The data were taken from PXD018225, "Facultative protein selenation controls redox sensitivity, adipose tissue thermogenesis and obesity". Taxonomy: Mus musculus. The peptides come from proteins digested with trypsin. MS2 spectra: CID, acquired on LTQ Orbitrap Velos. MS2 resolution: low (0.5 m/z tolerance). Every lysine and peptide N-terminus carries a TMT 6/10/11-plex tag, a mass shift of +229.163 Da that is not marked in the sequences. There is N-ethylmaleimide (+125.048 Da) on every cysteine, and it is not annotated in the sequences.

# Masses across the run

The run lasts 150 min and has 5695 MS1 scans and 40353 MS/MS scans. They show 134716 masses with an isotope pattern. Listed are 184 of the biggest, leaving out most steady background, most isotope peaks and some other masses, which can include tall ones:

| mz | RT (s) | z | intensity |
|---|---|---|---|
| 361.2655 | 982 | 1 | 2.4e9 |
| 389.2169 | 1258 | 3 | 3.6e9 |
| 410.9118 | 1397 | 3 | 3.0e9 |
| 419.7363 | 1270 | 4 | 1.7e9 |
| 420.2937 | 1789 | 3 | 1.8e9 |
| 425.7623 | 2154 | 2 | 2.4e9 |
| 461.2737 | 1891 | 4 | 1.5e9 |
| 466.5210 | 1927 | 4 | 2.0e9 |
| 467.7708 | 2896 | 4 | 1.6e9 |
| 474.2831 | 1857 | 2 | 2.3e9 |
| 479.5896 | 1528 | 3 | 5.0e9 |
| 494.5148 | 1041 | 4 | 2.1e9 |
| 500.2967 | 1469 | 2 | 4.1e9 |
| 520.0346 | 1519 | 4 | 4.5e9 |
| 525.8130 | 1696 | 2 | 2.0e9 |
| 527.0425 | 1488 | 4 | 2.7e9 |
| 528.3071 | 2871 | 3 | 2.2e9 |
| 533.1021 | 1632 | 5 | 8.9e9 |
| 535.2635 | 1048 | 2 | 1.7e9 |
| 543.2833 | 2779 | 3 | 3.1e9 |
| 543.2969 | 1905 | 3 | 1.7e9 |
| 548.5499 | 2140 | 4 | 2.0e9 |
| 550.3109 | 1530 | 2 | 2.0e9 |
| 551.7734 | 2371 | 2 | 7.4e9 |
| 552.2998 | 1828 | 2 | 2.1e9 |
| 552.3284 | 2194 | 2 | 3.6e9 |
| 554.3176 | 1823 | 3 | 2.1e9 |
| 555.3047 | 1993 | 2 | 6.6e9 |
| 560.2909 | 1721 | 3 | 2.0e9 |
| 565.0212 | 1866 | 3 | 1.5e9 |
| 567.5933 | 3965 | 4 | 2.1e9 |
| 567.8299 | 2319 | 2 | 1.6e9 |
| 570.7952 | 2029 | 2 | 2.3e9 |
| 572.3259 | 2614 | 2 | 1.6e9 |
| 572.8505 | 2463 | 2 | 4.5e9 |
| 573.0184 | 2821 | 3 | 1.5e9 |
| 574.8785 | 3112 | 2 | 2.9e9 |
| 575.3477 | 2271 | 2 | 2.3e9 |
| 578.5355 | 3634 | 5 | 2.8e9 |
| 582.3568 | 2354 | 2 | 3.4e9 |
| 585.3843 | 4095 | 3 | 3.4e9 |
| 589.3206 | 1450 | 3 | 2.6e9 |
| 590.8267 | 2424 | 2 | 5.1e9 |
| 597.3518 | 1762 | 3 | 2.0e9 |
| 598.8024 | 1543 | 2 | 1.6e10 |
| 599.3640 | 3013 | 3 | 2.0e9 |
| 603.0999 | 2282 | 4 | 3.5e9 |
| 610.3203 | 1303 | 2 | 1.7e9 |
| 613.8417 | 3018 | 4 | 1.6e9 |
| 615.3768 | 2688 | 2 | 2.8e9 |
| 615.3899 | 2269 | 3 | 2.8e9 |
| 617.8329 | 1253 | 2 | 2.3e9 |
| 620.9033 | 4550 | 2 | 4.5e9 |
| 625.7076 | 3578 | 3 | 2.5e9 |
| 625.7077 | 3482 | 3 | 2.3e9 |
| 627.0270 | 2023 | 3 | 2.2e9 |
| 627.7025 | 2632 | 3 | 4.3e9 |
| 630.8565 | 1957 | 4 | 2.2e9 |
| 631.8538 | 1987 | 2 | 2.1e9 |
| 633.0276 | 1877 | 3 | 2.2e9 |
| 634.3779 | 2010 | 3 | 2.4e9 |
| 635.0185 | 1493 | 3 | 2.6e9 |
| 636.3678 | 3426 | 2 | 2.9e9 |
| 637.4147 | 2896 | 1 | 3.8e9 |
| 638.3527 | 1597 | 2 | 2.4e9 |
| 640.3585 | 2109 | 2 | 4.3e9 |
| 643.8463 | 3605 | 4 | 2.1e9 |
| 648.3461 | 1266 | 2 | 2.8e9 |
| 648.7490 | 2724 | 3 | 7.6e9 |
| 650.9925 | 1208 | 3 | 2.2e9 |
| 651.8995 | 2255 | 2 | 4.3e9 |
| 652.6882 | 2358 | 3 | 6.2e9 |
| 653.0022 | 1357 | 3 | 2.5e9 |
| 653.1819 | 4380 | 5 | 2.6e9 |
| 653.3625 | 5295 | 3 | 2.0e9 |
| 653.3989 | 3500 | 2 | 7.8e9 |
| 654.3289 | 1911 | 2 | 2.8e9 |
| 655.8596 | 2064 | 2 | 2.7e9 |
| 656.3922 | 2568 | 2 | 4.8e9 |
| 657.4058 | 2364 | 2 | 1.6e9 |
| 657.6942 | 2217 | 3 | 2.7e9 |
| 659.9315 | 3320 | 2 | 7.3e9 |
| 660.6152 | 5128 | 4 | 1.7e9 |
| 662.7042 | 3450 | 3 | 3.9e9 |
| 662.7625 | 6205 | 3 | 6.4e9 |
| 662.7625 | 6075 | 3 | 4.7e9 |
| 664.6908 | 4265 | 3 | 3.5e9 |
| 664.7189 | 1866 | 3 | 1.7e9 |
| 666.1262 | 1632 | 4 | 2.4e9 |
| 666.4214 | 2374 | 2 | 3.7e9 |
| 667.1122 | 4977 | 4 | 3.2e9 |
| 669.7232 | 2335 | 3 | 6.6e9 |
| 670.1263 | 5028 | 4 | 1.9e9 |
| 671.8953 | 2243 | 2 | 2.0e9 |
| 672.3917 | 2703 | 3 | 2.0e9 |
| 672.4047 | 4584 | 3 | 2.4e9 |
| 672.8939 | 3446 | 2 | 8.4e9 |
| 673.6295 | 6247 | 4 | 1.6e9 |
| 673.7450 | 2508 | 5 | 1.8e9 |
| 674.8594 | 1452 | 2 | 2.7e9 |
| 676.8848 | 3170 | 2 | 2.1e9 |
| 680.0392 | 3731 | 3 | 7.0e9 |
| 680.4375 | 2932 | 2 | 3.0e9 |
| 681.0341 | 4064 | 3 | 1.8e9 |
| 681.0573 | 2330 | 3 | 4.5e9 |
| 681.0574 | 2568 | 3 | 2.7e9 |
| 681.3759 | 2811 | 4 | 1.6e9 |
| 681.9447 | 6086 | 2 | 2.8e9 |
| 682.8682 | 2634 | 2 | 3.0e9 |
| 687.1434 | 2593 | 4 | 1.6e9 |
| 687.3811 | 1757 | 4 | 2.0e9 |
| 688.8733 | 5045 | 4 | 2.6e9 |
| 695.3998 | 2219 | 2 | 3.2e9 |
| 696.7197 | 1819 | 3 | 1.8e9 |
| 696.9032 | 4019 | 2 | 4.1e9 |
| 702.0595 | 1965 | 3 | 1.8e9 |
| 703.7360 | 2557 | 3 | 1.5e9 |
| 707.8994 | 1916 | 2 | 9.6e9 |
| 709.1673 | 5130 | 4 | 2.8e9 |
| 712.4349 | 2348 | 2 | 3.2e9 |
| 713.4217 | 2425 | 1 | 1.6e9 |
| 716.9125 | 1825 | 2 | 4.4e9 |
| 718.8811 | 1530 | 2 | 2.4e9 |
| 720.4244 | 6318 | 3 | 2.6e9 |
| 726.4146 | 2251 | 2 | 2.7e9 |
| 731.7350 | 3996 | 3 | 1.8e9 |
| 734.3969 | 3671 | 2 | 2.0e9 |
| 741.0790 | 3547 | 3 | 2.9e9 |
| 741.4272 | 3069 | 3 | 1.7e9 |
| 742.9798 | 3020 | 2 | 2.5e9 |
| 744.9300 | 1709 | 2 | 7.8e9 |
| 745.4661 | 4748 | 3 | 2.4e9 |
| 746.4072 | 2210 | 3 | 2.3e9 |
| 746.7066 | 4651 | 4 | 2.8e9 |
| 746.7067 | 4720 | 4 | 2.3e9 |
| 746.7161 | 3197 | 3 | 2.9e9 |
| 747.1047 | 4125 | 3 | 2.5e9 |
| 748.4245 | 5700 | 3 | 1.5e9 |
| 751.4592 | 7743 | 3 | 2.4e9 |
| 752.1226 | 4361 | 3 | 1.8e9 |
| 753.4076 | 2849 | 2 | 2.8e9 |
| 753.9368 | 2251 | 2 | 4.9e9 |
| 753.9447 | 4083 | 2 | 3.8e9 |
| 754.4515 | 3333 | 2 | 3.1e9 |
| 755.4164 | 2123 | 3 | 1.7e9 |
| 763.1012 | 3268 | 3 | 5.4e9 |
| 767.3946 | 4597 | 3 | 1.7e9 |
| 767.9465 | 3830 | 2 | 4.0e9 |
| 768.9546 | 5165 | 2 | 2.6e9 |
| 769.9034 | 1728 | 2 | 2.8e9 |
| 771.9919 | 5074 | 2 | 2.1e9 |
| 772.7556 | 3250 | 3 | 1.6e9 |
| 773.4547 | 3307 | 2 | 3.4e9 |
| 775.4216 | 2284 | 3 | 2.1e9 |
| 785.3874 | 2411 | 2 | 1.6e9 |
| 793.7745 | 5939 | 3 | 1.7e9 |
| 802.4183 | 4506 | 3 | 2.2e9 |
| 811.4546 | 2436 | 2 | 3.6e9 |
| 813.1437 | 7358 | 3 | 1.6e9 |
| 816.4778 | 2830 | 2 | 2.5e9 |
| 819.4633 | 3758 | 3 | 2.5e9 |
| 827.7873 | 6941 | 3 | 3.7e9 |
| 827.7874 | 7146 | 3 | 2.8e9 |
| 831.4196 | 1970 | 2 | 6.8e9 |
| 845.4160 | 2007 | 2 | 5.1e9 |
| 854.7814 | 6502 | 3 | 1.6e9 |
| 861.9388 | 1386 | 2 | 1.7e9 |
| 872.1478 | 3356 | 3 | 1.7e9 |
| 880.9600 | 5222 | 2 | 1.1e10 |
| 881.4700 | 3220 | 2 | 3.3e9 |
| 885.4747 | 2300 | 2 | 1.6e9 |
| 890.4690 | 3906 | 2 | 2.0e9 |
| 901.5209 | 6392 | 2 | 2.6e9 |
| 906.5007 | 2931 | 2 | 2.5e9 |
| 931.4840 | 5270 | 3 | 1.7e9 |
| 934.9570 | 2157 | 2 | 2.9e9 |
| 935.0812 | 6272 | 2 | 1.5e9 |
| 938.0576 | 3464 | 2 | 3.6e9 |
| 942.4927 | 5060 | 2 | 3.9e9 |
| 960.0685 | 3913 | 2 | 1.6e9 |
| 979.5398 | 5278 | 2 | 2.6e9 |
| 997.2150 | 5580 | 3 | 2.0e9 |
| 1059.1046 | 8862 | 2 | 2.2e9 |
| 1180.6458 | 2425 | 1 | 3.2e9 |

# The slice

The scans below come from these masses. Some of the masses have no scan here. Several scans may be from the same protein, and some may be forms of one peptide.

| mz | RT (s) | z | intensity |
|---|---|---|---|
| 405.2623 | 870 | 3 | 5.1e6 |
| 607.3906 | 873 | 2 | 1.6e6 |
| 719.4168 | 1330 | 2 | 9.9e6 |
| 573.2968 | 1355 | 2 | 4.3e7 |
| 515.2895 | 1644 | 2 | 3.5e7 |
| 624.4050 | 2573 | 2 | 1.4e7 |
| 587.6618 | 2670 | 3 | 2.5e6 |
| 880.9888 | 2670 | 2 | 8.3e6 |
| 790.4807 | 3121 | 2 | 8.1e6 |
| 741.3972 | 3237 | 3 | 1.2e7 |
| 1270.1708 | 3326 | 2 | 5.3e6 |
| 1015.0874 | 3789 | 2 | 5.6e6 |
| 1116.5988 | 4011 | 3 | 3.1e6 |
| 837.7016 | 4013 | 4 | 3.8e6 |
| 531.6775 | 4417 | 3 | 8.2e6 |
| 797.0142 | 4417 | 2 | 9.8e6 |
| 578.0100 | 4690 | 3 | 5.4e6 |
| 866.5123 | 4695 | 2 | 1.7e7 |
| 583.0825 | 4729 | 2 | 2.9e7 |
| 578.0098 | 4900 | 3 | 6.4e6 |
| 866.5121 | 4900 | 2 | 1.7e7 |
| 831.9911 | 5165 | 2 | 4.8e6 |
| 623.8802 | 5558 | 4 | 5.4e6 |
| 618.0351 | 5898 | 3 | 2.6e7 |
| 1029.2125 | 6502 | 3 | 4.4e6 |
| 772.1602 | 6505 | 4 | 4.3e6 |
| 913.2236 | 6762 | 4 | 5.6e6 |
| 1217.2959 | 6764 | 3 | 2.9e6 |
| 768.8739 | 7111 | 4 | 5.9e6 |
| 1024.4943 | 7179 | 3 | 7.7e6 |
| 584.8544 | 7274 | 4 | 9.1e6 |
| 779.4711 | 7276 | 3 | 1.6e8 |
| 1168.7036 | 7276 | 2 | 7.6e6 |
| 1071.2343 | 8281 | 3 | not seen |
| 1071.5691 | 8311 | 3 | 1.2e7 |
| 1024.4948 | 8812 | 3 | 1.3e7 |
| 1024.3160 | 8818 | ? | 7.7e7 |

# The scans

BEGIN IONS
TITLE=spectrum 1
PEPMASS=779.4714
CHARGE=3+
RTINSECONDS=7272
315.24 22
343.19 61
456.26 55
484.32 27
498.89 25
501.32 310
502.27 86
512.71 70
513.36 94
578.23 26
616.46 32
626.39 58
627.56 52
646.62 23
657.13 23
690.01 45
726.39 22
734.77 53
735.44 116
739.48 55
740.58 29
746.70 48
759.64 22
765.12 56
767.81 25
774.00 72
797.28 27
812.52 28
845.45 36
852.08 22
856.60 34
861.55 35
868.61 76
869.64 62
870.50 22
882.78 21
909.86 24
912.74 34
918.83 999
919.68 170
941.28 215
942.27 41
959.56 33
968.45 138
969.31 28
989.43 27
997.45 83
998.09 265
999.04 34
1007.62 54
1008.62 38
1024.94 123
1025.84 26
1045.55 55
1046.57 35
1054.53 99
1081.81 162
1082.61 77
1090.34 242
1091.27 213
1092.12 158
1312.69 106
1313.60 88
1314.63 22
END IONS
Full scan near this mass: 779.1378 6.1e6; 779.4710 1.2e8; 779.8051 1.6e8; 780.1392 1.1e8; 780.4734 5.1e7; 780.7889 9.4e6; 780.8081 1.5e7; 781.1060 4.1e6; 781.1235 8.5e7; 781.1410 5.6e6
Peaks accounted for: 501.32 [y4] | 616.46 [y5] | 845.45 [y7] | 1045.55 [y9] | 1312.69 [y12] | 912.74 [y16^2] | 941.28 [y17^2] | 997.45 [y18^2] | 343.19 [b1] | 456.26 [b2] | 513.36 [b3] | 626.39 [b4] | 739.48 [b5] | 868.61 [b6] | 646.62 [b10^2] | 690.01 [b11^2] | 746.70 [b12^2] | 918.83 [b15^2] | 968.45 [b16^2] | 1024.94 [b17^2] | 1081.81 [b18^2] | 1007.62 [b7-NH3] | 315.24 [a1] | 502.27 [y4 iso1] | 740.58 [b5 iso1] | 1008.62 [b7-NH3 iso1] | 1046.57 [y9 iso1] | 1313.60 [y12 iso1]
Hits: {"LLGLLERPGLSLTQDVLNR": "almost certain"}

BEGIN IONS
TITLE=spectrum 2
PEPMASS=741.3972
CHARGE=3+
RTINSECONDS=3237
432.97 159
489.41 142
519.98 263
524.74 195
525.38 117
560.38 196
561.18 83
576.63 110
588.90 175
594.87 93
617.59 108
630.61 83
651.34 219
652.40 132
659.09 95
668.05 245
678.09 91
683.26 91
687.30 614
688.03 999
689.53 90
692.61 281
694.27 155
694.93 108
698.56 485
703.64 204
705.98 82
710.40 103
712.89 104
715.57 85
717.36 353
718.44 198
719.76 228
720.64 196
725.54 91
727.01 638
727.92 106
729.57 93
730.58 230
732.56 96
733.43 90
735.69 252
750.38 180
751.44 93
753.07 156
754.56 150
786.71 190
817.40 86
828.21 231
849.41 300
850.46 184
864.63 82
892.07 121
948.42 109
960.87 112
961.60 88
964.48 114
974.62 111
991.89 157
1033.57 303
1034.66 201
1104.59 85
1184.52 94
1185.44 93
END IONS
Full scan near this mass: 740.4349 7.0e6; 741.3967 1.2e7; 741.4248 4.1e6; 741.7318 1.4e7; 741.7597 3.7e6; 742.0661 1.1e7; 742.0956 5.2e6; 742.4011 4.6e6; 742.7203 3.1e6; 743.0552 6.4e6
Peaks accounted for: 651.34 [y5] | 750.38 [y6] | 849.41 [y7] | 964.48 [y8] | 1184.52 [y10] | 705.98 [y12^2] | 754.56 [y13^2] | 519.98 [b7^2] | 687.30 [b10^2] | 786.71 [b12^2] | 735.69 [precursor-H2O^3] | 751.44 [y6 iso1] | 850.46 [y7 iso1]
Hits: {"ERVTPPEGYDVVTVFRE": "highly likely"}

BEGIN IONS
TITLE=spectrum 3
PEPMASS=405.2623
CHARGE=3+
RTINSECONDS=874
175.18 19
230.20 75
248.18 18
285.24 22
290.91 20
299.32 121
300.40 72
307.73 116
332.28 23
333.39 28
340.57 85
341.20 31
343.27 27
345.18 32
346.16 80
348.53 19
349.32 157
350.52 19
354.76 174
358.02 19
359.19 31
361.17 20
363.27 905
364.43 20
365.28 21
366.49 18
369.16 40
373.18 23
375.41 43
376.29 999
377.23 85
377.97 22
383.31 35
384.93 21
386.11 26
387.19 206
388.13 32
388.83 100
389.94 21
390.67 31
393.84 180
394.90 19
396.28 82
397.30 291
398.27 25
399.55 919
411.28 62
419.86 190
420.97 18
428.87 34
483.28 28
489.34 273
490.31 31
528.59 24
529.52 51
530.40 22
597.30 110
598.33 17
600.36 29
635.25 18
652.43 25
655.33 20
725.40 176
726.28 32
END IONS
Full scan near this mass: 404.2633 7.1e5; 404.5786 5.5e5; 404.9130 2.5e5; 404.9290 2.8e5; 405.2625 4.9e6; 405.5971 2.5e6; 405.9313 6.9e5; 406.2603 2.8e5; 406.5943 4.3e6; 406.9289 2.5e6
Peaks accounted for: 376.29 [y1] | 489.34 [y2] | 597.30 [b4] | 299.32 [b4^2] | 725.40 [b5] | 363.27 [b5^2] | 419.86 [b6^2] | 399.55 [precursor-H2O^3] | 377.23 [y1 iso1] | 490.31 [y2 iso1] | 598.33 [b4 iso1] | 726.28 [b5 iso1]
Hits: {"AQPAQLK": "almost certain"}

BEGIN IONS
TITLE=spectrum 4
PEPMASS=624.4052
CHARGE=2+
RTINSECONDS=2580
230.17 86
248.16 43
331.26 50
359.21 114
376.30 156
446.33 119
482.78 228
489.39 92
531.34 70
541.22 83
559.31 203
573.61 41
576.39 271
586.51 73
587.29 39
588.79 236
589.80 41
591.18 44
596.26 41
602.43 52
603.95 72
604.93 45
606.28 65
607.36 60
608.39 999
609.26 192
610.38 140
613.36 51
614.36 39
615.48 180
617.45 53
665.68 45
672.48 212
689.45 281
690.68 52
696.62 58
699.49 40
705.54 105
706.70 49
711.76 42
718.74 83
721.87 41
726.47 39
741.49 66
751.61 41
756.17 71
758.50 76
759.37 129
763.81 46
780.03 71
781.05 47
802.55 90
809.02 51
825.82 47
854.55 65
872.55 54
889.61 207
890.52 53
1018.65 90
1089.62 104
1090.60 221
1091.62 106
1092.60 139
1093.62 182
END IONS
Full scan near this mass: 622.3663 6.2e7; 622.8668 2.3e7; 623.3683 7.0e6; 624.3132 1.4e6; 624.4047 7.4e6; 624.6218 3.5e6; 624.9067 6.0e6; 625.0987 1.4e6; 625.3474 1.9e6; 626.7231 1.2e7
Peaks accounted for: 376.30 [y1] | 489.39 [y2] | 576.39 [y3] | 689.45 [y4] | 802.55 [y5] | 889.61 [y6] | 359.21 [b1] | 446.33 [b2] | 559.31 [b3] | 759.37 [b5] | 541.22 [b3-H2O] | 741.49 [b5-H2O] | 854.55 [b6-H2O] | 331.26 [a1] | 531.34 [a3] | 672.48 [b4 or y4-NH3] | 615.48 [precursor-H2O^2] | 890.52 [y6 iso1]
Hits: {"ESIISLK": "almost certain"}

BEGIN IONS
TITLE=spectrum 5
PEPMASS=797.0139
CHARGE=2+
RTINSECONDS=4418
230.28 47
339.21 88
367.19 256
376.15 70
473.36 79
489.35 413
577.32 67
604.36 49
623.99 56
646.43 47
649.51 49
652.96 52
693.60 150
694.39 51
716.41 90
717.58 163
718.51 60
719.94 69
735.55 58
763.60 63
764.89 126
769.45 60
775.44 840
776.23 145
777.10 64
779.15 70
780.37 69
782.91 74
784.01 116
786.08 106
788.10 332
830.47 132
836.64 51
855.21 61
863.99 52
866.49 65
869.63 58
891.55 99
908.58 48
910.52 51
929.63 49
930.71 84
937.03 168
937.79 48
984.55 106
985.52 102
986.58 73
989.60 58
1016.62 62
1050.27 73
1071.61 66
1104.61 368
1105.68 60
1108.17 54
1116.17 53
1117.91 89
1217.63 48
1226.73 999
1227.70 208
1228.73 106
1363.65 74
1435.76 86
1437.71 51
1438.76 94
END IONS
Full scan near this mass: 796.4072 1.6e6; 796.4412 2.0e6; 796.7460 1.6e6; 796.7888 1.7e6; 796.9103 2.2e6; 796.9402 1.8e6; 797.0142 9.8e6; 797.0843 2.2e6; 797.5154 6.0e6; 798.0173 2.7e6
Peaks accounted for: 376.15 [y1] | 489.35 [y2] | 604.36 [y3] | 717.58 [y4] | 830.47 [y5] | 929.63 [y6] | 1016.62 [y7] | 1226.73 [y9] | 367.19 [b1] | 577.32 [b3] | 989.60 [b7] | 1104.61 [b8] | 1217.63 [b9] | 646.43 [b4-H2O] | 339.21 [a1] | 788.10 [precursor-H2O^2] | 718.51 [y4 iso1] | 1105.68 [b8 iso1] | 1227.70 [y9 iso1]
Hits: {"HPLSVLLDLK": "almost certain"}

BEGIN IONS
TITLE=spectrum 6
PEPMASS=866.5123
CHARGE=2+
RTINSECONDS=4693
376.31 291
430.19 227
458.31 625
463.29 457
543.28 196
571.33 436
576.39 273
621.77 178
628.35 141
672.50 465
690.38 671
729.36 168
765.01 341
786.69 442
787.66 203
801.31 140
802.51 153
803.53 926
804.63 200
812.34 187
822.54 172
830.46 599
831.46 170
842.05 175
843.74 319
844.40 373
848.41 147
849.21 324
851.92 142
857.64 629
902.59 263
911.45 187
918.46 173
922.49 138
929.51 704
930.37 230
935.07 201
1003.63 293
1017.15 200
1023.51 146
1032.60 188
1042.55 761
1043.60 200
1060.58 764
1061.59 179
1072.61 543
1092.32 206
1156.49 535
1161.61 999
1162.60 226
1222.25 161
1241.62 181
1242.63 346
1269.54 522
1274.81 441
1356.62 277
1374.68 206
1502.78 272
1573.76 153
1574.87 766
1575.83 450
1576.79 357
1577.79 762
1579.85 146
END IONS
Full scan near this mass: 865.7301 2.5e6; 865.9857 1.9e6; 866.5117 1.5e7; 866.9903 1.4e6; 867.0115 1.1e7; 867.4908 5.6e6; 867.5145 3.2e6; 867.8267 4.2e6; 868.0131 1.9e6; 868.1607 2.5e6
Peaks accounted for: 376.31 [y1] | 463.29 [y2] | 576.39 [y3] | 690.38 [y4] | 803.53 [y5] | 902.59 [y6] | 1003.63 [y7] | 1060.58 [y8] | 1161.61 [y9] | 1274.81 [y10] | 458.31 [b1] | 571.33 [b2] | 672.50 [b3] | 729.36 [b4] | 830.46 [b5] | 929.51 [b6] | 1042.55 [b7] | 1156.49 [b8] | 1356.62 [b10] | 812.34 [b5-H2O] | 911.45 [b6-H2O] | 430.19 [a1] | 543.28 [a2] | 857.64 [precursor-H2O^2] | 804.63 [y5 iso1] | 831.46 [b5 iso1] | 930.37 [b6 iso1] | 1061.59 [y8 iso1] | 1162.60 [y9 iso1]
Hits: {"CITGTVLNISK": "almost certain"}

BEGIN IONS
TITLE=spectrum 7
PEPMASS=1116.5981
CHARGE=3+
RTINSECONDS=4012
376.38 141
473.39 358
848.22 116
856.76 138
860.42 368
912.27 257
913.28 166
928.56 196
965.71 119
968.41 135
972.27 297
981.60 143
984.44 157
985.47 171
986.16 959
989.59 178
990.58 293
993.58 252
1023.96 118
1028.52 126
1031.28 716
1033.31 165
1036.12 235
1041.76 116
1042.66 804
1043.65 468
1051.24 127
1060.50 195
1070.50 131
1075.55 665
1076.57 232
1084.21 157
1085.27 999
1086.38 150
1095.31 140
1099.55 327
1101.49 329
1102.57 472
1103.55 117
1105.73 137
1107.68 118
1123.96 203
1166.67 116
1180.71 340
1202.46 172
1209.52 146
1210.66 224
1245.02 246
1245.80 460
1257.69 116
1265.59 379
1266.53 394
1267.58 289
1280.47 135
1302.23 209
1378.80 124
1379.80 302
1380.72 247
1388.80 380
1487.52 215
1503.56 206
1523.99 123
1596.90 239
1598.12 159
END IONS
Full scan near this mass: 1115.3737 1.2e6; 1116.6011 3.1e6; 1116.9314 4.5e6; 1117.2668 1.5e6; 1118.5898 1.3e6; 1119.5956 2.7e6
Peaks accounted for: 860.42 [y6] | 989.59 [y7] | 1102.57 [y8] | 1265.59 [y9] | 984.44 [y15^2] | 1070.50 [y17^2] | 1209.52 [b8] | 1266.53 [b9] | 848.22 [b13^2] | 912.27 [b14^2] | 985.47 [b15^2] | 1123.96 [b17^2] | 1245.02 [b19^2] | 1041.76 [y16^2 or b16^2] | 1378.80 [y10 or b22-H2O^2] | 1103.55 [y8 iso1] | 1267.58 [b9 iso1]
Hits: {"NPQREEIIGNGEQQFIYIENGDVVK": "highly likely"}

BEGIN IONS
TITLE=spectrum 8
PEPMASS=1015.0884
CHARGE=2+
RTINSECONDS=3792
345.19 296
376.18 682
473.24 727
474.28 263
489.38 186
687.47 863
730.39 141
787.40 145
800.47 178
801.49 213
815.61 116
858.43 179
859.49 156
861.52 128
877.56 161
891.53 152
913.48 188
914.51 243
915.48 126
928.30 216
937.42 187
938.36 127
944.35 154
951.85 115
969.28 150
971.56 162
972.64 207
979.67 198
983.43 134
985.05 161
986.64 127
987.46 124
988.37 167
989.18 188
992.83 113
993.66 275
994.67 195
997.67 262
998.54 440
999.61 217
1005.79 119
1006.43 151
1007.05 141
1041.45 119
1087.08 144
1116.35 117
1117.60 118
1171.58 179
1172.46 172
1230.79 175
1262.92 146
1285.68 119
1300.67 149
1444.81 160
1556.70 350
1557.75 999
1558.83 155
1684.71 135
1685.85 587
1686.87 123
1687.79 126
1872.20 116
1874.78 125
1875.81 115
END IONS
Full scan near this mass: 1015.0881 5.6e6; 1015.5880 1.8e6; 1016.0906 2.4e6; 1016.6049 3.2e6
Peaks accounted for: 376.18 [y1] | 473.24 [y2] | 730.39 [y5] | 988.37 [y7] | 1116.35 [y8] | 1684.71 [y13] | 345.19 [b1] | 687.47 [b4] | 800.47 [b5] | 913.48 [b6] | 1041.45 [b7] | 1556.70 [b12] | 971.56 [y7-NH3] | 474.28 [y2 iso1]
Hits: {"N(deam)TQIIIQEESGIPK": "highly likely", "NTQ(deam)IIIQEESGIPK": "less likely"}

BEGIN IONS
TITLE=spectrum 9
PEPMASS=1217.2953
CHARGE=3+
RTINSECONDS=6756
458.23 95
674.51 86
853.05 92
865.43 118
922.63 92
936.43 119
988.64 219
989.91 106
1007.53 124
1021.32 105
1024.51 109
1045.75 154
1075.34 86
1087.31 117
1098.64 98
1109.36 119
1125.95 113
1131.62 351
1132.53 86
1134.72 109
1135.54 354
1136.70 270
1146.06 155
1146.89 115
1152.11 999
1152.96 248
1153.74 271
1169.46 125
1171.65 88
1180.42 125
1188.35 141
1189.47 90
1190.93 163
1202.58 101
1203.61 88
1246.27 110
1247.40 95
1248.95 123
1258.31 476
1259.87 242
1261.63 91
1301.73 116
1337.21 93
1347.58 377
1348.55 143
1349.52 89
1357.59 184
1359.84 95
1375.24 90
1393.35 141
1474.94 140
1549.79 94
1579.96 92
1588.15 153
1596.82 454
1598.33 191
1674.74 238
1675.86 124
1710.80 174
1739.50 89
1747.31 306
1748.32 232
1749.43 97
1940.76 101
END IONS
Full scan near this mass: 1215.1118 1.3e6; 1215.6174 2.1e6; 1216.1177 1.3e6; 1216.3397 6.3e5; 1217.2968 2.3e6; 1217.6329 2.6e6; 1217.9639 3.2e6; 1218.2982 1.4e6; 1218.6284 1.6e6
Peaks accounted for: 1131.62 [y10] | 1359.84 [y11] | 1674.74 [y15] | 1152.11 [y19^2] | 1258.31 [y21^2] | 1357.59 [y23^2] | 1393.35 [y24^2] | 1474.94 [y25^2] | 865.43 [b4] | 936.43 [b5] | 1007.53 [b6] | 1135.54 [b7] | 1347.58 [b9] | 853.05 [b10^2] | 988.64 [b13^2] | 1045.75 [b15^2] | 1146.06 [b17^2] | 458.23 [y4 or b1] | 674.51 [b9^2 or a3] | 1596.82 [y27^2 or b24^2] | 1132.53 [y10 iso1] | 1136.70 [b7 iso1] | 1348.55 [b9 iso1] | 1675.86 [y15 iso1]
Hits: {"CPFYAAQPDKGTLGGSNCPFQTTVAVLR": "highly likely"}

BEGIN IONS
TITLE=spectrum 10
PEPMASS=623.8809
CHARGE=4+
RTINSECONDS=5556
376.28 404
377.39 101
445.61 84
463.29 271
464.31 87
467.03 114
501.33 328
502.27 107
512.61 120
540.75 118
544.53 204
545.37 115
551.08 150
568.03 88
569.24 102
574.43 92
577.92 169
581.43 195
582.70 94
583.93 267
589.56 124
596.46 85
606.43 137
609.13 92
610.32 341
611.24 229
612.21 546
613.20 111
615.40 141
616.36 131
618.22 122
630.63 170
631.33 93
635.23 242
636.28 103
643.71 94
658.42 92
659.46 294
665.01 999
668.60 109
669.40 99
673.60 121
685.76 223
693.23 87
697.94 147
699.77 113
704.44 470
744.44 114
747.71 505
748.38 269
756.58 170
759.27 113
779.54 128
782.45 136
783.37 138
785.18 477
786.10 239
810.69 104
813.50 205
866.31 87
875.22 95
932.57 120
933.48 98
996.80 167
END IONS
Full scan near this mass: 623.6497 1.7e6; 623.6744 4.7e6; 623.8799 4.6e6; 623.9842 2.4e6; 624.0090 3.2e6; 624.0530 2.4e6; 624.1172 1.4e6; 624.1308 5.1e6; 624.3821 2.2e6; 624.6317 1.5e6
Compared with scan 1, the neutral mass is about 156.10 Da heavier. The peaks in common include that scan's y4. Moved by the same mass, divided by the ion's charge: scan 1's b2 to 612.21 (b3 here), b4 to 782.45 (b5 here), b15^2 to 996.80 (b16^2 here).
Peaks accounted for: 501.33 [y4] | 744.44 [y6] | 612.21 [b3] | 782.45 [b5] | 875.22 [b14^2] | 996.80 [b16^2] | 665.01 [b16^3] | 502.27 [y4 iso1] | 613.20 [b3 iso1]
Hits: {"RLLGLLERPGLSLTQDVLNR": "about even", "GQISEPLKTRGIFETK isolated at M+1": "less likely"}

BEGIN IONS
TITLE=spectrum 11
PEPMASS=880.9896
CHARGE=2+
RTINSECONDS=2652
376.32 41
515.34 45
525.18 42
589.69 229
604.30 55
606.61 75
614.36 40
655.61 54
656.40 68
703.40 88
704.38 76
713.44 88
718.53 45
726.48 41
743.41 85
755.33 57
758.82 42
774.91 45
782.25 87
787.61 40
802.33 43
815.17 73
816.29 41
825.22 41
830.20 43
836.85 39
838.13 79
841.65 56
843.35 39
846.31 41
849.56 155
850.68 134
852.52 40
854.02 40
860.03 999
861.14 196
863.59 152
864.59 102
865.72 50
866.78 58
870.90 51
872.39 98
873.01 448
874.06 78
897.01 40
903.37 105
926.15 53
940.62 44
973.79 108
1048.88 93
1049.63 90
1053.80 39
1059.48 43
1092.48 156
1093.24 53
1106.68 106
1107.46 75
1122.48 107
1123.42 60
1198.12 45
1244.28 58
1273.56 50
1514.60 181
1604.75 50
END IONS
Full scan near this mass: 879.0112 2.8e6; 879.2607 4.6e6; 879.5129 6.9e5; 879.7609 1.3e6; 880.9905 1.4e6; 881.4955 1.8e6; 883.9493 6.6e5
Peaks accounted for: 376.32 [y1] | 703.40 [y3] | 1106.68 [y7] | 655.61 [b4]
Hits: {"NVLVSSNDCVK": "highly likely"}

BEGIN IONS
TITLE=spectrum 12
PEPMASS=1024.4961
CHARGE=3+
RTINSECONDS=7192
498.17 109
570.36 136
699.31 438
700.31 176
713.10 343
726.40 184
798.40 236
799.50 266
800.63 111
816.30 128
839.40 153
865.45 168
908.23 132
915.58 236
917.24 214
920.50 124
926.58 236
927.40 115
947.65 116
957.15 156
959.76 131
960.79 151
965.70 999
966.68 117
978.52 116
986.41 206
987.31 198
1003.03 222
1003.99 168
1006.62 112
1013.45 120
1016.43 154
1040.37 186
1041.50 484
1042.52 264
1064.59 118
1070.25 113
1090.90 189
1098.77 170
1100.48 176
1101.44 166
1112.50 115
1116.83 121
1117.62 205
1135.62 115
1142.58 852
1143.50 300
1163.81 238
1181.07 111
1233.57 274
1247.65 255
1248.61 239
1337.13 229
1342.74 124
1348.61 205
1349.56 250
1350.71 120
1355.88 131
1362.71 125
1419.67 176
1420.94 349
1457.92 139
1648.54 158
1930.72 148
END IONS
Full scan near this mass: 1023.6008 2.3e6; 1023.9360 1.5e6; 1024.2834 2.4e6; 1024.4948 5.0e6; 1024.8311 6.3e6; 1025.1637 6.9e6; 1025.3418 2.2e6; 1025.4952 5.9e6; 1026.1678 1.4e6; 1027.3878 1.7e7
Peaks accounted for: 498.17 [y4] | 726.40 [y5] | 839.40 [y6] | 986.41 [y7] | 1100.48 [y8] | 1247.65 [y9] | 1348.61 [y10] | 1419.67 [y11] | 917.24 [y14^2] | 965.70 [y15^2] | 1016.43 [y16^2] | 570.36 [b4] | 699.31 [b5] | 798.40 [b6] | 926.58 [b7] | 1041.50 [b8] | 1142.58 [b9] | 713.10 [b12^2] | 1420.94 [b22^2] | 1064.59 [y17-H2O^2] | 700.31 [b5 iso1] | 927.40 [b7 iso1] | 1042.52 [b8 iso1] | 1143.50 [b9 iso1] | 1248.61 [y9 iso1]
Hits: {"GIAVEVQDTPNACATFNFLCHEGR": "almost certain"}

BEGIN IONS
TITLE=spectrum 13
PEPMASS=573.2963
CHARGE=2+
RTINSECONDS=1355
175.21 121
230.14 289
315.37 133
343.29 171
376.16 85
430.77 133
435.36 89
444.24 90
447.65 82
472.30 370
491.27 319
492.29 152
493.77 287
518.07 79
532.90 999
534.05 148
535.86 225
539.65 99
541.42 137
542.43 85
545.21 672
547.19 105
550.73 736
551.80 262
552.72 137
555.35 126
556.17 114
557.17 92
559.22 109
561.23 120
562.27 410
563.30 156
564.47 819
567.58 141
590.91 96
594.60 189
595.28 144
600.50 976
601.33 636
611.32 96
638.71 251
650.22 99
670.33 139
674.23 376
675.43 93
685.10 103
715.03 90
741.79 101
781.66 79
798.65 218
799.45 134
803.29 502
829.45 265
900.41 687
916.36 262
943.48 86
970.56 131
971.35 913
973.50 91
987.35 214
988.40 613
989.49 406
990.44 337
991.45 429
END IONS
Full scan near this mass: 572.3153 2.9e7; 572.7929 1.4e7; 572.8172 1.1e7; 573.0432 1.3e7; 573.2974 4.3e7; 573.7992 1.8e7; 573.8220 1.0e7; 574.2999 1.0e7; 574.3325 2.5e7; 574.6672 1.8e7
Peaks accounted for: 175.21 [y1] | 545.21 [y4] | 674.23 [y5] | 803.29 [y6] | 343.29 [b1] | 472.30 [b2] | 829.45 [b4] | 900.41 [b5] | 971.35 [b6] | 444.24 [a2] | 943.48 [a6] | 564.47 [precursor-H2O^2]
Hits: {"IEECAAR": "almost certain"}

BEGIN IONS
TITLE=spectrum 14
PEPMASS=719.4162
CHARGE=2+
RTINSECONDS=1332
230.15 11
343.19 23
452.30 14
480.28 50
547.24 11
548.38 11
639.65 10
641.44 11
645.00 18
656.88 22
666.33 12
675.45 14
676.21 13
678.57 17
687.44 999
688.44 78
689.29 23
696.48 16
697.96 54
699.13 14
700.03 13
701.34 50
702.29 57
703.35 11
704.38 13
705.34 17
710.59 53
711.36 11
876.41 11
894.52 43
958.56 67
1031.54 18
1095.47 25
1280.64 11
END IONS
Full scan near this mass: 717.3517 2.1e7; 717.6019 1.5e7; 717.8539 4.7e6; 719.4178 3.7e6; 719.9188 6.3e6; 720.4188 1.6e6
Peaks accounted for: 958.56 [y8] | 1095.47 [y9] | 343.19 [b1] | 480.28 [b2] | 705.34 [b4] | 687.44 [b4-H2O] | 452.30 [a2] | 710.59 [precursor-H2O^2]
Hits: {"LHPQVLQAM(ox)R": "highly likely"}

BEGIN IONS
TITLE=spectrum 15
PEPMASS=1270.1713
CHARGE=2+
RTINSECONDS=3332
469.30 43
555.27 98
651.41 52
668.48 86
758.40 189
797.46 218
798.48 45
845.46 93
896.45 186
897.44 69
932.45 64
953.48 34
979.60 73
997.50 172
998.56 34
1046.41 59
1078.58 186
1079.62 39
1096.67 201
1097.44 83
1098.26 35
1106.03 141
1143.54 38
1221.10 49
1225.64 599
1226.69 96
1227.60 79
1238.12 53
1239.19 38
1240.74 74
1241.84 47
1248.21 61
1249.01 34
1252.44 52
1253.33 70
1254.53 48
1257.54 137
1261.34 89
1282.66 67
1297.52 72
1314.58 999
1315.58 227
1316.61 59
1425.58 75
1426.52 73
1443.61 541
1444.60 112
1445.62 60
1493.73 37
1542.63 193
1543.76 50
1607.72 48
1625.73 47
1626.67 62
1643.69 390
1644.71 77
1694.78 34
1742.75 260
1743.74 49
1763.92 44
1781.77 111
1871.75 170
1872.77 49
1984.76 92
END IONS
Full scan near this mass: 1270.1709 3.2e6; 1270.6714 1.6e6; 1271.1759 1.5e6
Peaks accounted for: 758.40 [y7] | 845.46 [y8] | 932.45 [y9] | 1046.41 [y10] | 1257.54 [y12] | 1314.58 [y13] | 1443.61 [y14] | 1542.63 [y15] | 1643.69 [y16] | 1742.75 [y17] | 1871.75 [y18] | 1984.76 [y19] | 1106.03 [y21^2] | 555.27 [b3] | 668.48 [b4] | 797.46 [b5] | 896.45 [b6] | 997.50 [b7] | 1096.67 [b8] | 1225.64 [b9] | 1282.66 [b10] | 1493.73 [b12] | 1607.72 [b13] | 1694.78 [b14] | 1781.77 [b15] | 1143.54 [y11-NH3] | 1297.52 [y13-NH3] | 1425.58 [y14-H2O] | 1625.73 [y16-H2O] | 1626.67 [y16-NH3] | 979.60 [b7-H2O] | 1078.58 [b8-H2O] | 1763.92 [b15-H2O] | 1261.34 [precursor-H2O^2] | 798.48 [b5 iso1] | 897.44 [b6 iso1] | 998.56 [b7 iso1] | 1079.62 [b8-H2O iso1] | 1226.69 [b9 iso1] | 1315.58 [y13 iso1] | 1444.60 [y14 iso1] | 1543.76 [y15 iso1] | 1644.71 [y16 iso1] | 1743.74 [y17 iso1] | 1872.77 [y18 iso1]
Hits: {"VPEIEVTVEGPNNSSPQTSAVR": "almost certain"}

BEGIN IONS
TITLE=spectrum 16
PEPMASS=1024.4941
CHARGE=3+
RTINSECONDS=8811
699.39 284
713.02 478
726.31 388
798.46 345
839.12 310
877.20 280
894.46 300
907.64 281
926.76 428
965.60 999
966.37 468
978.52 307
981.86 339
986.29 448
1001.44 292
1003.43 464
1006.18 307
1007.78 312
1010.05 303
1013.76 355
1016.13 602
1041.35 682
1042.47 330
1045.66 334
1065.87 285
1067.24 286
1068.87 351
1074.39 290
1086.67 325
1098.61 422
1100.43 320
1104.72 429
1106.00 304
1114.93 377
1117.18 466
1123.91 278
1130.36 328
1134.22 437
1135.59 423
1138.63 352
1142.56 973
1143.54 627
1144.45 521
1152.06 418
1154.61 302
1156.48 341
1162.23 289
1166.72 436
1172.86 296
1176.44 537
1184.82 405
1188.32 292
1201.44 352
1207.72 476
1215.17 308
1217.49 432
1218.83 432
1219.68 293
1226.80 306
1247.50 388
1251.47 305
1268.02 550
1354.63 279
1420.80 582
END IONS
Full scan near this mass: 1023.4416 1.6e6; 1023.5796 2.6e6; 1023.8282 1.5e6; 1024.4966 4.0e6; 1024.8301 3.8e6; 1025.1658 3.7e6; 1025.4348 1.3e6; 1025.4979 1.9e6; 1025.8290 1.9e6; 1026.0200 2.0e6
Same precursor as scan 12, but 27 min later. The peaks in common include that scan's b22^2, y5, y6, y7, y8, y9, y15^2 and y16^2.
Peaks accounted for: 726.31 [y5] | 839.12 [y6] | 986.29 [y7] | 1100.43 [y8] | 1247.50 [y9] | 965.60 [y15^2] | 1016.13 [y16^2] | 1251.47 [y20^2] | 699.39 [b5] | 798.46 [b6] | 1041.35 [b8] | 1142.56 [b9] | 713.02 [b12^2] | 1117.18 [b18^2] | 1420.80 [b22^2] | 1042.47 [b8 iso1] | 1143.54 [b9 iso1]
Hits: {"GIAVEVQDTPNACATFNFLCHEGR": "almost certain"}

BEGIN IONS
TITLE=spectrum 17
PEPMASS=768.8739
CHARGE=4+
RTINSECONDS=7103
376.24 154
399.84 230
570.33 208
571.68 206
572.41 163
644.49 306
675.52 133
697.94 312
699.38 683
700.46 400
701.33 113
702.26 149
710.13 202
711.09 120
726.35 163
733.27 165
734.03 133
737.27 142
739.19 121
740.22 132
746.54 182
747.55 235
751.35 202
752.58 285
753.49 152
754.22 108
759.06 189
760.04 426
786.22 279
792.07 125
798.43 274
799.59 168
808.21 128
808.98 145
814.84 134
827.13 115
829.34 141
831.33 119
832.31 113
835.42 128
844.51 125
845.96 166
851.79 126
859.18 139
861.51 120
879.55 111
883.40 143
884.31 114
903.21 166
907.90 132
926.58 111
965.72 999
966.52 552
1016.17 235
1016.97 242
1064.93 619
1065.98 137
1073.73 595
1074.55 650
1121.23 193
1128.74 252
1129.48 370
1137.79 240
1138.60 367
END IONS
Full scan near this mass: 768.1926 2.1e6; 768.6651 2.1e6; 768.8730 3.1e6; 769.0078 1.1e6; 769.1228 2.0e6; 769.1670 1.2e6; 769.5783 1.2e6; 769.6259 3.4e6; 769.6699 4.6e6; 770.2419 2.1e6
Peaks accounted for: 726.35 [y5] | 965.72 [y15^2] | 1016.17 [y16^2] | 1073.73 [y17^2] | 1137.79 [y18^2] | 570.33 [b4] | 699.38 [b5] | 798.43 [b6] | 926.58 [b7] | 827.13 [b13^2] | 700.46 [b5 iso1] | 799.59 [b6 iso1]
Hits: {"GIAVEVQDTPNACATFNFLCHEGR isolated at M+1": "about even"}

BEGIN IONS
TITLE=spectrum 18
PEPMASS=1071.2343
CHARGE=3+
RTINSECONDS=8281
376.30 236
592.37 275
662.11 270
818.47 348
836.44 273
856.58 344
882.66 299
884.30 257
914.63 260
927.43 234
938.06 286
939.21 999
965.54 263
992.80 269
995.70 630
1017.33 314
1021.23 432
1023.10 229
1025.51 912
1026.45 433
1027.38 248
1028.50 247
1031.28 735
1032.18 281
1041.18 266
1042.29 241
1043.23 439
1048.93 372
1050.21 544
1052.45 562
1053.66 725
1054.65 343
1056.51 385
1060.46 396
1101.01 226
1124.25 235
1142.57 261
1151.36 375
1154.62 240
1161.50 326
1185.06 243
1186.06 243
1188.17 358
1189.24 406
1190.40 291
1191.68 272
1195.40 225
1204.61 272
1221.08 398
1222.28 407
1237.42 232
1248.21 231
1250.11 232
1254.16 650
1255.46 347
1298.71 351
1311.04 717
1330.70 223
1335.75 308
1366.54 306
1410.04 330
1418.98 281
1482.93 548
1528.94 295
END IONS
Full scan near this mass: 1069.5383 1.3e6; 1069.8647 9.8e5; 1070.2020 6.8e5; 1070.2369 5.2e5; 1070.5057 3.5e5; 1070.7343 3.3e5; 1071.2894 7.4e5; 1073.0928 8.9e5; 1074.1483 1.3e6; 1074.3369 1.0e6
Peaks accounted for: 376.30 [y1] | 592.37 [y3] | 836.44 [y5] | 965.54 [y6] | 1052.45 [y7] | 1151.36 [y8] | 1222.28 [y9] | 1335.75 [y10] | 1056.51 [b8] | 662.11 [b10^2] | 882.66 [b14^2] | 939.21 [b15^2] | 995.70 [b16^2] | 1031.28 [b17^2] | 1124.25 [b19^2] | 1254.16 [b21^2] | 1311.04 [b22^2] | 1418.98 [b24^2] | 1204.61 [y9-H2O] | 1250.11 [y20-H2O^2] | 927.43 [a7]
Hits: {"IGHTGMETEHIVDNILAVSEMLSEK": "almost certain"}

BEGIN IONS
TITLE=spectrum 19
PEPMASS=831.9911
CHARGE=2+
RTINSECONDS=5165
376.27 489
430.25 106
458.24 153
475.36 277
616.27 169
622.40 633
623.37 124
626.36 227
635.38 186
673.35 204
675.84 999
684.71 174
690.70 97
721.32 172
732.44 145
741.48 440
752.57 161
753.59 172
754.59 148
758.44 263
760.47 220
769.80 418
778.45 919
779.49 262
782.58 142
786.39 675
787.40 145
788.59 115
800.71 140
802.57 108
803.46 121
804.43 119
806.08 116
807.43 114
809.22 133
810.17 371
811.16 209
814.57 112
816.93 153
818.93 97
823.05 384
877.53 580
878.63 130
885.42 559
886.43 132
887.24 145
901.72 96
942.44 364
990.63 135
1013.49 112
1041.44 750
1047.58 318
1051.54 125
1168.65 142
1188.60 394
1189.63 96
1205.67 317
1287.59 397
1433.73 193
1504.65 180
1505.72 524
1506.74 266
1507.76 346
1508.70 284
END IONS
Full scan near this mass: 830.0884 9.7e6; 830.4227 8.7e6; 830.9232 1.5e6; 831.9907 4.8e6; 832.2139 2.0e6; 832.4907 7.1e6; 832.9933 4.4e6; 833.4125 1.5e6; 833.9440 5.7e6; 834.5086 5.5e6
Peaks accounted for: 376.27 [y1] | 475.36 [y2] | 622.40 [y3] | 721.32 [y4] | 778.45 [y5] | 877.53 [y6] | 990.63 [y7] | 1047.58 [y8] | 1205.67 [y10] | 616.27 [b3] | 673.35 [b4] | 786.39 [b5] | 885.42 [b6] | 942.44 [b7] | 1041.44 [b8] | 1188.60 [b9] | 1287.59 [b10] | 760.47 [y5-H2O] | 430.25 [a1] | 1013.49 [a8] | 458.24 [b1 or y2-NH3] | 823.05 [precursor-H2O^2] | 623.37 [y3 iso1] | 779.49 [y5 iso1] | 787.40 [b5 iso1] | 878.63 [y6 iso1] | 886.43 [b6 iso1] | 1189.63 [b9 iso1]
Hits: {"CGTGIVGVFVK": "almost certain"}

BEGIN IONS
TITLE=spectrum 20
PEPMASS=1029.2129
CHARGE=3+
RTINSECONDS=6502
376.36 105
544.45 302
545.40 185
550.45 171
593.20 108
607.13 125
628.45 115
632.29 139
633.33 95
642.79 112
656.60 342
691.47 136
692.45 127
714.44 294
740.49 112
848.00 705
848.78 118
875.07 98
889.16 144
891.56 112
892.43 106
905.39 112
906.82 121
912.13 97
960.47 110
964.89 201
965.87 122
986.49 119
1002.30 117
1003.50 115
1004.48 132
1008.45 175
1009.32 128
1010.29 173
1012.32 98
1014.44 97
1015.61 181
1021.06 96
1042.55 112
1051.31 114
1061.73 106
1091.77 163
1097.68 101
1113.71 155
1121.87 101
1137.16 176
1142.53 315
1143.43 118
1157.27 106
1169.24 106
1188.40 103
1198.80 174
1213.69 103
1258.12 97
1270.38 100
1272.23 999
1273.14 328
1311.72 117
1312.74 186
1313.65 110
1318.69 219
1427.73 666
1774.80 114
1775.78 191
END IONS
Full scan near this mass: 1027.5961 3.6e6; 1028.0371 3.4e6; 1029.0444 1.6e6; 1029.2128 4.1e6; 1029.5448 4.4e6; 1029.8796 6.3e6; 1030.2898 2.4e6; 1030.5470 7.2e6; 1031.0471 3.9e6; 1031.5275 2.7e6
Peaks accounted for: 376.36 [y1] | 544.45 [y3] | 691.47 [y4] | 1774.80 [y13] | 905.39 [b6] | 1042.55 [b7] | 550.45 [b8^2] | 607.13 [b9^2] | 1311.72 [b10] | 656.60 [b10^2]
Hits: {"QFASLEHGIVPVTSDCQDLFPAK": "highly likely"}

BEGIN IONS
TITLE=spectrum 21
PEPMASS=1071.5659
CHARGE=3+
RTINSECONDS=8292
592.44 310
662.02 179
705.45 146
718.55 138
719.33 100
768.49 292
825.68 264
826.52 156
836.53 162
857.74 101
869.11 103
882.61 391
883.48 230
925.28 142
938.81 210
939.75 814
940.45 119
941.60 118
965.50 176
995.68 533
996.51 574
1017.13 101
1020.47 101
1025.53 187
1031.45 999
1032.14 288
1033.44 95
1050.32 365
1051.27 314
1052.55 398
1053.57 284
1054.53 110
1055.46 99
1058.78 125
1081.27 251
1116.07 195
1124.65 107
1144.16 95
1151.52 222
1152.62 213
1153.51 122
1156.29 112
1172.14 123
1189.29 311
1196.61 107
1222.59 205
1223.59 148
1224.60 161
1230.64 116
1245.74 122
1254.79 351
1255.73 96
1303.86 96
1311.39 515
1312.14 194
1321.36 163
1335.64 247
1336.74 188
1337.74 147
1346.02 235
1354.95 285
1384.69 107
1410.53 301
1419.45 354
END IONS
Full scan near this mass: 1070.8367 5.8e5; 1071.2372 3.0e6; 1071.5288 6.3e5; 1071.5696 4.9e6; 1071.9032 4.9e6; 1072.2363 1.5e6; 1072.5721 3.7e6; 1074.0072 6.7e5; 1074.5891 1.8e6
Relative to scan 18, the neutral mass is about 0.99 Da heavier. Shared peaks include scan 18's b24^2, y3, y5, y6, y7, y8, y9 and y10.
Peaks accounted for: 592.44 [y3] | 705.45 [y4] | 836.53 [y5] | 965.50 [y6] | 1052.55 [y7] | 1151.52 [y8] | 1222.59 [y9] | 1335.64 [y10] | 662.02 [b10^2] | 718.55 [b11^2] | 825.68 [b13^2] | 882.61 [b14^2] | 939.75 [b15^2] | 996.51 [b16^2] | 1031.45 [b17^2] | 1081.27 [b18^2] | 1124.65 [b19^2] | 1189.29 [b20^2] | 1254.79 [b21^2] | 1311.39 [b22^2] | 1354.95 [b23^2] | 1419.45 [b24^2] | 1245.74 [b21-H2O^2] | 1053.57 [y7 iso1] | 1223.59 [y9 iso1] | 1336.74 [y10 iso1]
Hits: {"IGHTGMETEHIVDN(deam)ILAVSEMLSEK": "about even"}

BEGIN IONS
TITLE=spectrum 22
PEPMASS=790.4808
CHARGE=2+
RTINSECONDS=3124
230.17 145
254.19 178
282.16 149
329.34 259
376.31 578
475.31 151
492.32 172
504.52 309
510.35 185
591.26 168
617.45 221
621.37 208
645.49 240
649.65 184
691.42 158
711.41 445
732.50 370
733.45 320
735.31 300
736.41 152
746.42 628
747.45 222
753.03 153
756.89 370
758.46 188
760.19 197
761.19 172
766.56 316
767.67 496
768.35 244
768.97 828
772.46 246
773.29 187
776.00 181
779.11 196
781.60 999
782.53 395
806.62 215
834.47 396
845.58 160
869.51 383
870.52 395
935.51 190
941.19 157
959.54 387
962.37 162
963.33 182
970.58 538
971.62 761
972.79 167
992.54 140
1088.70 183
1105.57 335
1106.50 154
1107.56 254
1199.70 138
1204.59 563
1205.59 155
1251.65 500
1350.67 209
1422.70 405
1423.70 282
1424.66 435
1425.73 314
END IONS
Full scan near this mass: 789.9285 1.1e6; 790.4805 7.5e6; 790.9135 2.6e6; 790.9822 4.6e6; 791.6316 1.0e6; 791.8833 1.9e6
Peaks accounted for: 376.31 [y1] | 475.31 [y2] | 645.49 [y4] | 746.42 [y5] | 845.58 [y6] | 959.54 [y7] | 1088.70 [y8] | 1251.65 [y9] | 492.32 [b2] | 621.37 [b3] | 735.31 [b4] | 834.47 [b5] | 935.51 [b6] | 992.54 [b7] | 1105.57 [b8] | 1204.59 [b9] | 617.45 [y9-H2O^2] | 781.60 [precursor-H2O^2] | 736.41 [b4 iso1] | 747.45 [y5 iso1] | 1106.50 [b8 iso1] | 1205.59 [b9 iso1]
Hits: {"VYENVTGLVK": "almost certain"}

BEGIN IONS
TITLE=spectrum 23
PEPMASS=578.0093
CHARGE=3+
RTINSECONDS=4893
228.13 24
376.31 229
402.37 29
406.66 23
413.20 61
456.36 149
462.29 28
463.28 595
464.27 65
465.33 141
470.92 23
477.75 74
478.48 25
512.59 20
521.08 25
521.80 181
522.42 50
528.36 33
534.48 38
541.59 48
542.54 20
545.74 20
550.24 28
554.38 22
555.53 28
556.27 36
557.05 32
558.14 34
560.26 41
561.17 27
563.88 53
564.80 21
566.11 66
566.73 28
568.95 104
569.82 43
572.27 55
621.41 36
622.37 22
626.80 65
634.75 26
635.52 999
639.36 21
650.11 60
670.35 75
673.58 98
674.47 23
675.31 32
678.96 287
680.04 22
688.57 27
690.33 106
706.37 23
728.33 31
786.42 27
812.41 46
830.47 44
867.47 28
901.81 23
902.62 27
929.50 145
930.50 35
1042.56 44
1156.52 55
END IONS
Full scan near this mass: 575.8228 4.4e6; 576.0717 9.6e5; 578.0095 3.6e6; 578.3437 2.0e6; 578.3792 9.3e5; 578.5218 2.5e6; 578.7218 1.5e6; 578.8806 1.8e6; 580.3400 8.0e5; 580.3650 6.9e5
Same neutral mass as scan 6, in a different charge state, but 3 min later. The peaks in common include that scan's b5, b6, b7, b8, y1, y2, y4 and y6.
Peaks accounted for: 376.31 [y1] | 463.28 [y2] | 690.33 [y4] | 402.37 [y5^2] | 902.62 [y6] | 830.47 [b5] | 929.50 [b6] | 465.33 [b6^2] | 1042.56 [b7] | 1156.52 [b8] | 635.52 [b9^2] | 678.96 [b10^2] | 812.41 [b5-H2O] | 456.36 [b6-H2O^2] | 521.80 [b7^2 or y8-H2O^2] | 464.27 [y2 iso1] | 930.50 [b6 iso1]
Hits: {"CITGTVLNISK": "almost certain"}

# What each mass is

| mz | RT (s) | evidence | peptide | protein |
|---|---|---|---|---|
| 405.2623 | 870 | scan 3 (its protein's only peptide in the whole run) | AQPAQLK | Dapk2 (or a close relative) (rests on one peptide) |
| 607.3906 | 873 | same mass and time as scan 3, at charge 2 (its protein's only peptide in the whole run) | AQPAQLK | Dapk2 (or a close relative) (rests on one peptide) |
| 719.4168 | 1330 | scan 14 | LHPQVLQAM(ox)R | Ndufaf3 |
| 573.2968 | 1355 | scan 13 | IEECAAR | Mmut |
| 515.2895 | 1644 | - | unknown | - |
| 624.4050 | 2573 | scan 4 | ESIISLK | Exoc3 |
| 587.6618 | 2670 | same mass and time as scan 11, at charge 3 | NVLVSSNDCVK | Ptk2 |
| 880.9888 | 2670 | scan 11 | NVLVSSNDCVK | Ptk2 |
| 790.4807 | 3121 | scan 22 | VYENVTGLVK | Ptk2 |
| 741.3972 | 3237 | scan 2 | ERVTPPEGYDVVTVFRE | Pdlim1 |
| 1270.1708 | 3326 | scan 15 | VPEIEVTVEGPNNSSPQTSAVR | Gtf2i |
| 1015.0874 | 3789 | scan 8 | N(deam)TQIIIQEESGIPK (site uncertain) | Mmut |
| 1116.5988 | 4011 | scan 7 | NPQREEIIGNGEQQFIYIENGDVVK | Lactb2 |
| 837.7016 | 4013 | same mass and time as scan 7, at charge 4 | NPQREEIIGNGEQQFIYIENGDVVK | Lactb2 |
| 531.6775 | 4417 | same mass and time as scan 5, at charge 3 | HPLSVLLDLK | Thoc5 |
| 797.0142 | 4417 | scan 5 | HPLSVLLDLK | Thoc5 |
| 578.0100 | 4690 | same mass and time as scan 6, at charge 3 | CITGTVLNISK | Rsl1d1 |
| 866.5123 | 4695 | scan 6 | CITGTVLNISK | Rsl1d1 |
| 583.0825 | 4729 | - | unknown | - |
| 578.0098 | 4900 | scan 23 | CITGTVLNISK | Rsl1d1 |
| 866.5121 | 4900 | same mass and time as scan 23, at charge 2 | CITGTVLNISK | Rsl1d1 |
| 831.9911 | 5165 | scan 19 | CGTGIVGVFVK | Pdlim1 |
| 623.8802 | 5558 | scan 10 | RLLGLLERPGLSLTQDVLNR (uncertain) | Ears2, if the peptide is right |
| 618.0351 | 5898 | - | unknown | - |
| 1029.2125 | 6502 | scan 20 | QFASLEHGIVPVTSDCQDLFPAK | Thoc5 |
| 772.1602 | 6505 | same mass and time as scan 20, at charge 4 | QFASLEHGIVPVTSDCQDLFPAK | Thoc5 |
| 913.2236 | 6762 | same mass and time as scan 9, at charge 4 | CPFYAAQPDKGTLGGSNCPFQTTVAVLR | Hmox2 |
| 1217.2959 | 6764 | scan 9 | CPFYAAQPDKGTLGGSNCPFQTTVAVLR | Hmox2 |
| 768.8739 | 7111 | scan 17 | GIAVEVQDTPNACATFNFLCHEGR isolated at M+1 (uncertain) | Ndufaf3, if the peptide is right |
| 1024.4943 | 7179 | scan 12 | GIAVEVQDTPNACATFNFLCHEGR | Ndufaf3 |
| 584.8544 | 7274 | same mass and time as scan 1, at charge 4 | LLGLLERPGLSLTQDVLNR | Ears2 |
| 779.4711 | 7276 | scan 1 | LLGLLERPGLSLTQDVLNR | Ears2 |
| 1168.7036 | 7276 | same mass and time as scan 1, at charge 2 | LLGLLERPGLSLTQDVLNR | Ears2 |
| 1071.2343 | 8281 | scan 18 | IGHTGMETEHIVDNILAVSEMLSEK | Rsl1d1 |
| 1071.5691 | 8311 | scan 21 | IGHTGMETEHIVDN(deam)ILAVSEMLSEK (uncertain) | Rsl1d1, if the peptide is right |
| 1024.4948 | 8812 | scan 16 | GIAVEVQDTPNACATFNFLCHEGR | Ndufaf3 |
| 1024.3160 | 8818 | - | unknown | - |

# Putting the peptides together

- Scans 2 and 19: 2 peptides of PDZ and LIM domain protein 1 (Pdlim1, O70400). These scans cover residues 261-271 and 311-327 of its 327 residues.
- Scans 5 and 20: 2 peptides of THO complex subunit 5 homolog (Thoc5, Q8BKT7). These scans cover residues 344-353 and 492-514 of its 683 residues.
- Scans 6, 18 and 23: 2 peptides of Ribosomal L1 domain-containing protein 1 (Rsl1d1, Q8BVY0). These scans cover residues 196-206 and 215-239 of its 452 residues. Scan 21 may belong here too.
- Scans 8 and 13: 2 peptides of Methylmalonyl-CoA mutase, mitochondrial (Mmut, P16332). These scans cover residues 405-418 and 466-472 of its 748 residues.
- Scans 11 and 22: 2 peptides of Focal adhesion kinase 1 (Ptk2, P34152). These scans cover residues 551-561 and 924-933 of its 1052 residues.
- Scans 12, 14 and 16: 2 peptides of NADH dehydrogenase [ubiquinone] 1 alpha subcomplex assembly factor 3 (Ndufaf3, Q9JKL4). These scans cover residues 127-136 and 139-162 of its 185 residues. Scan 17 may belong here too.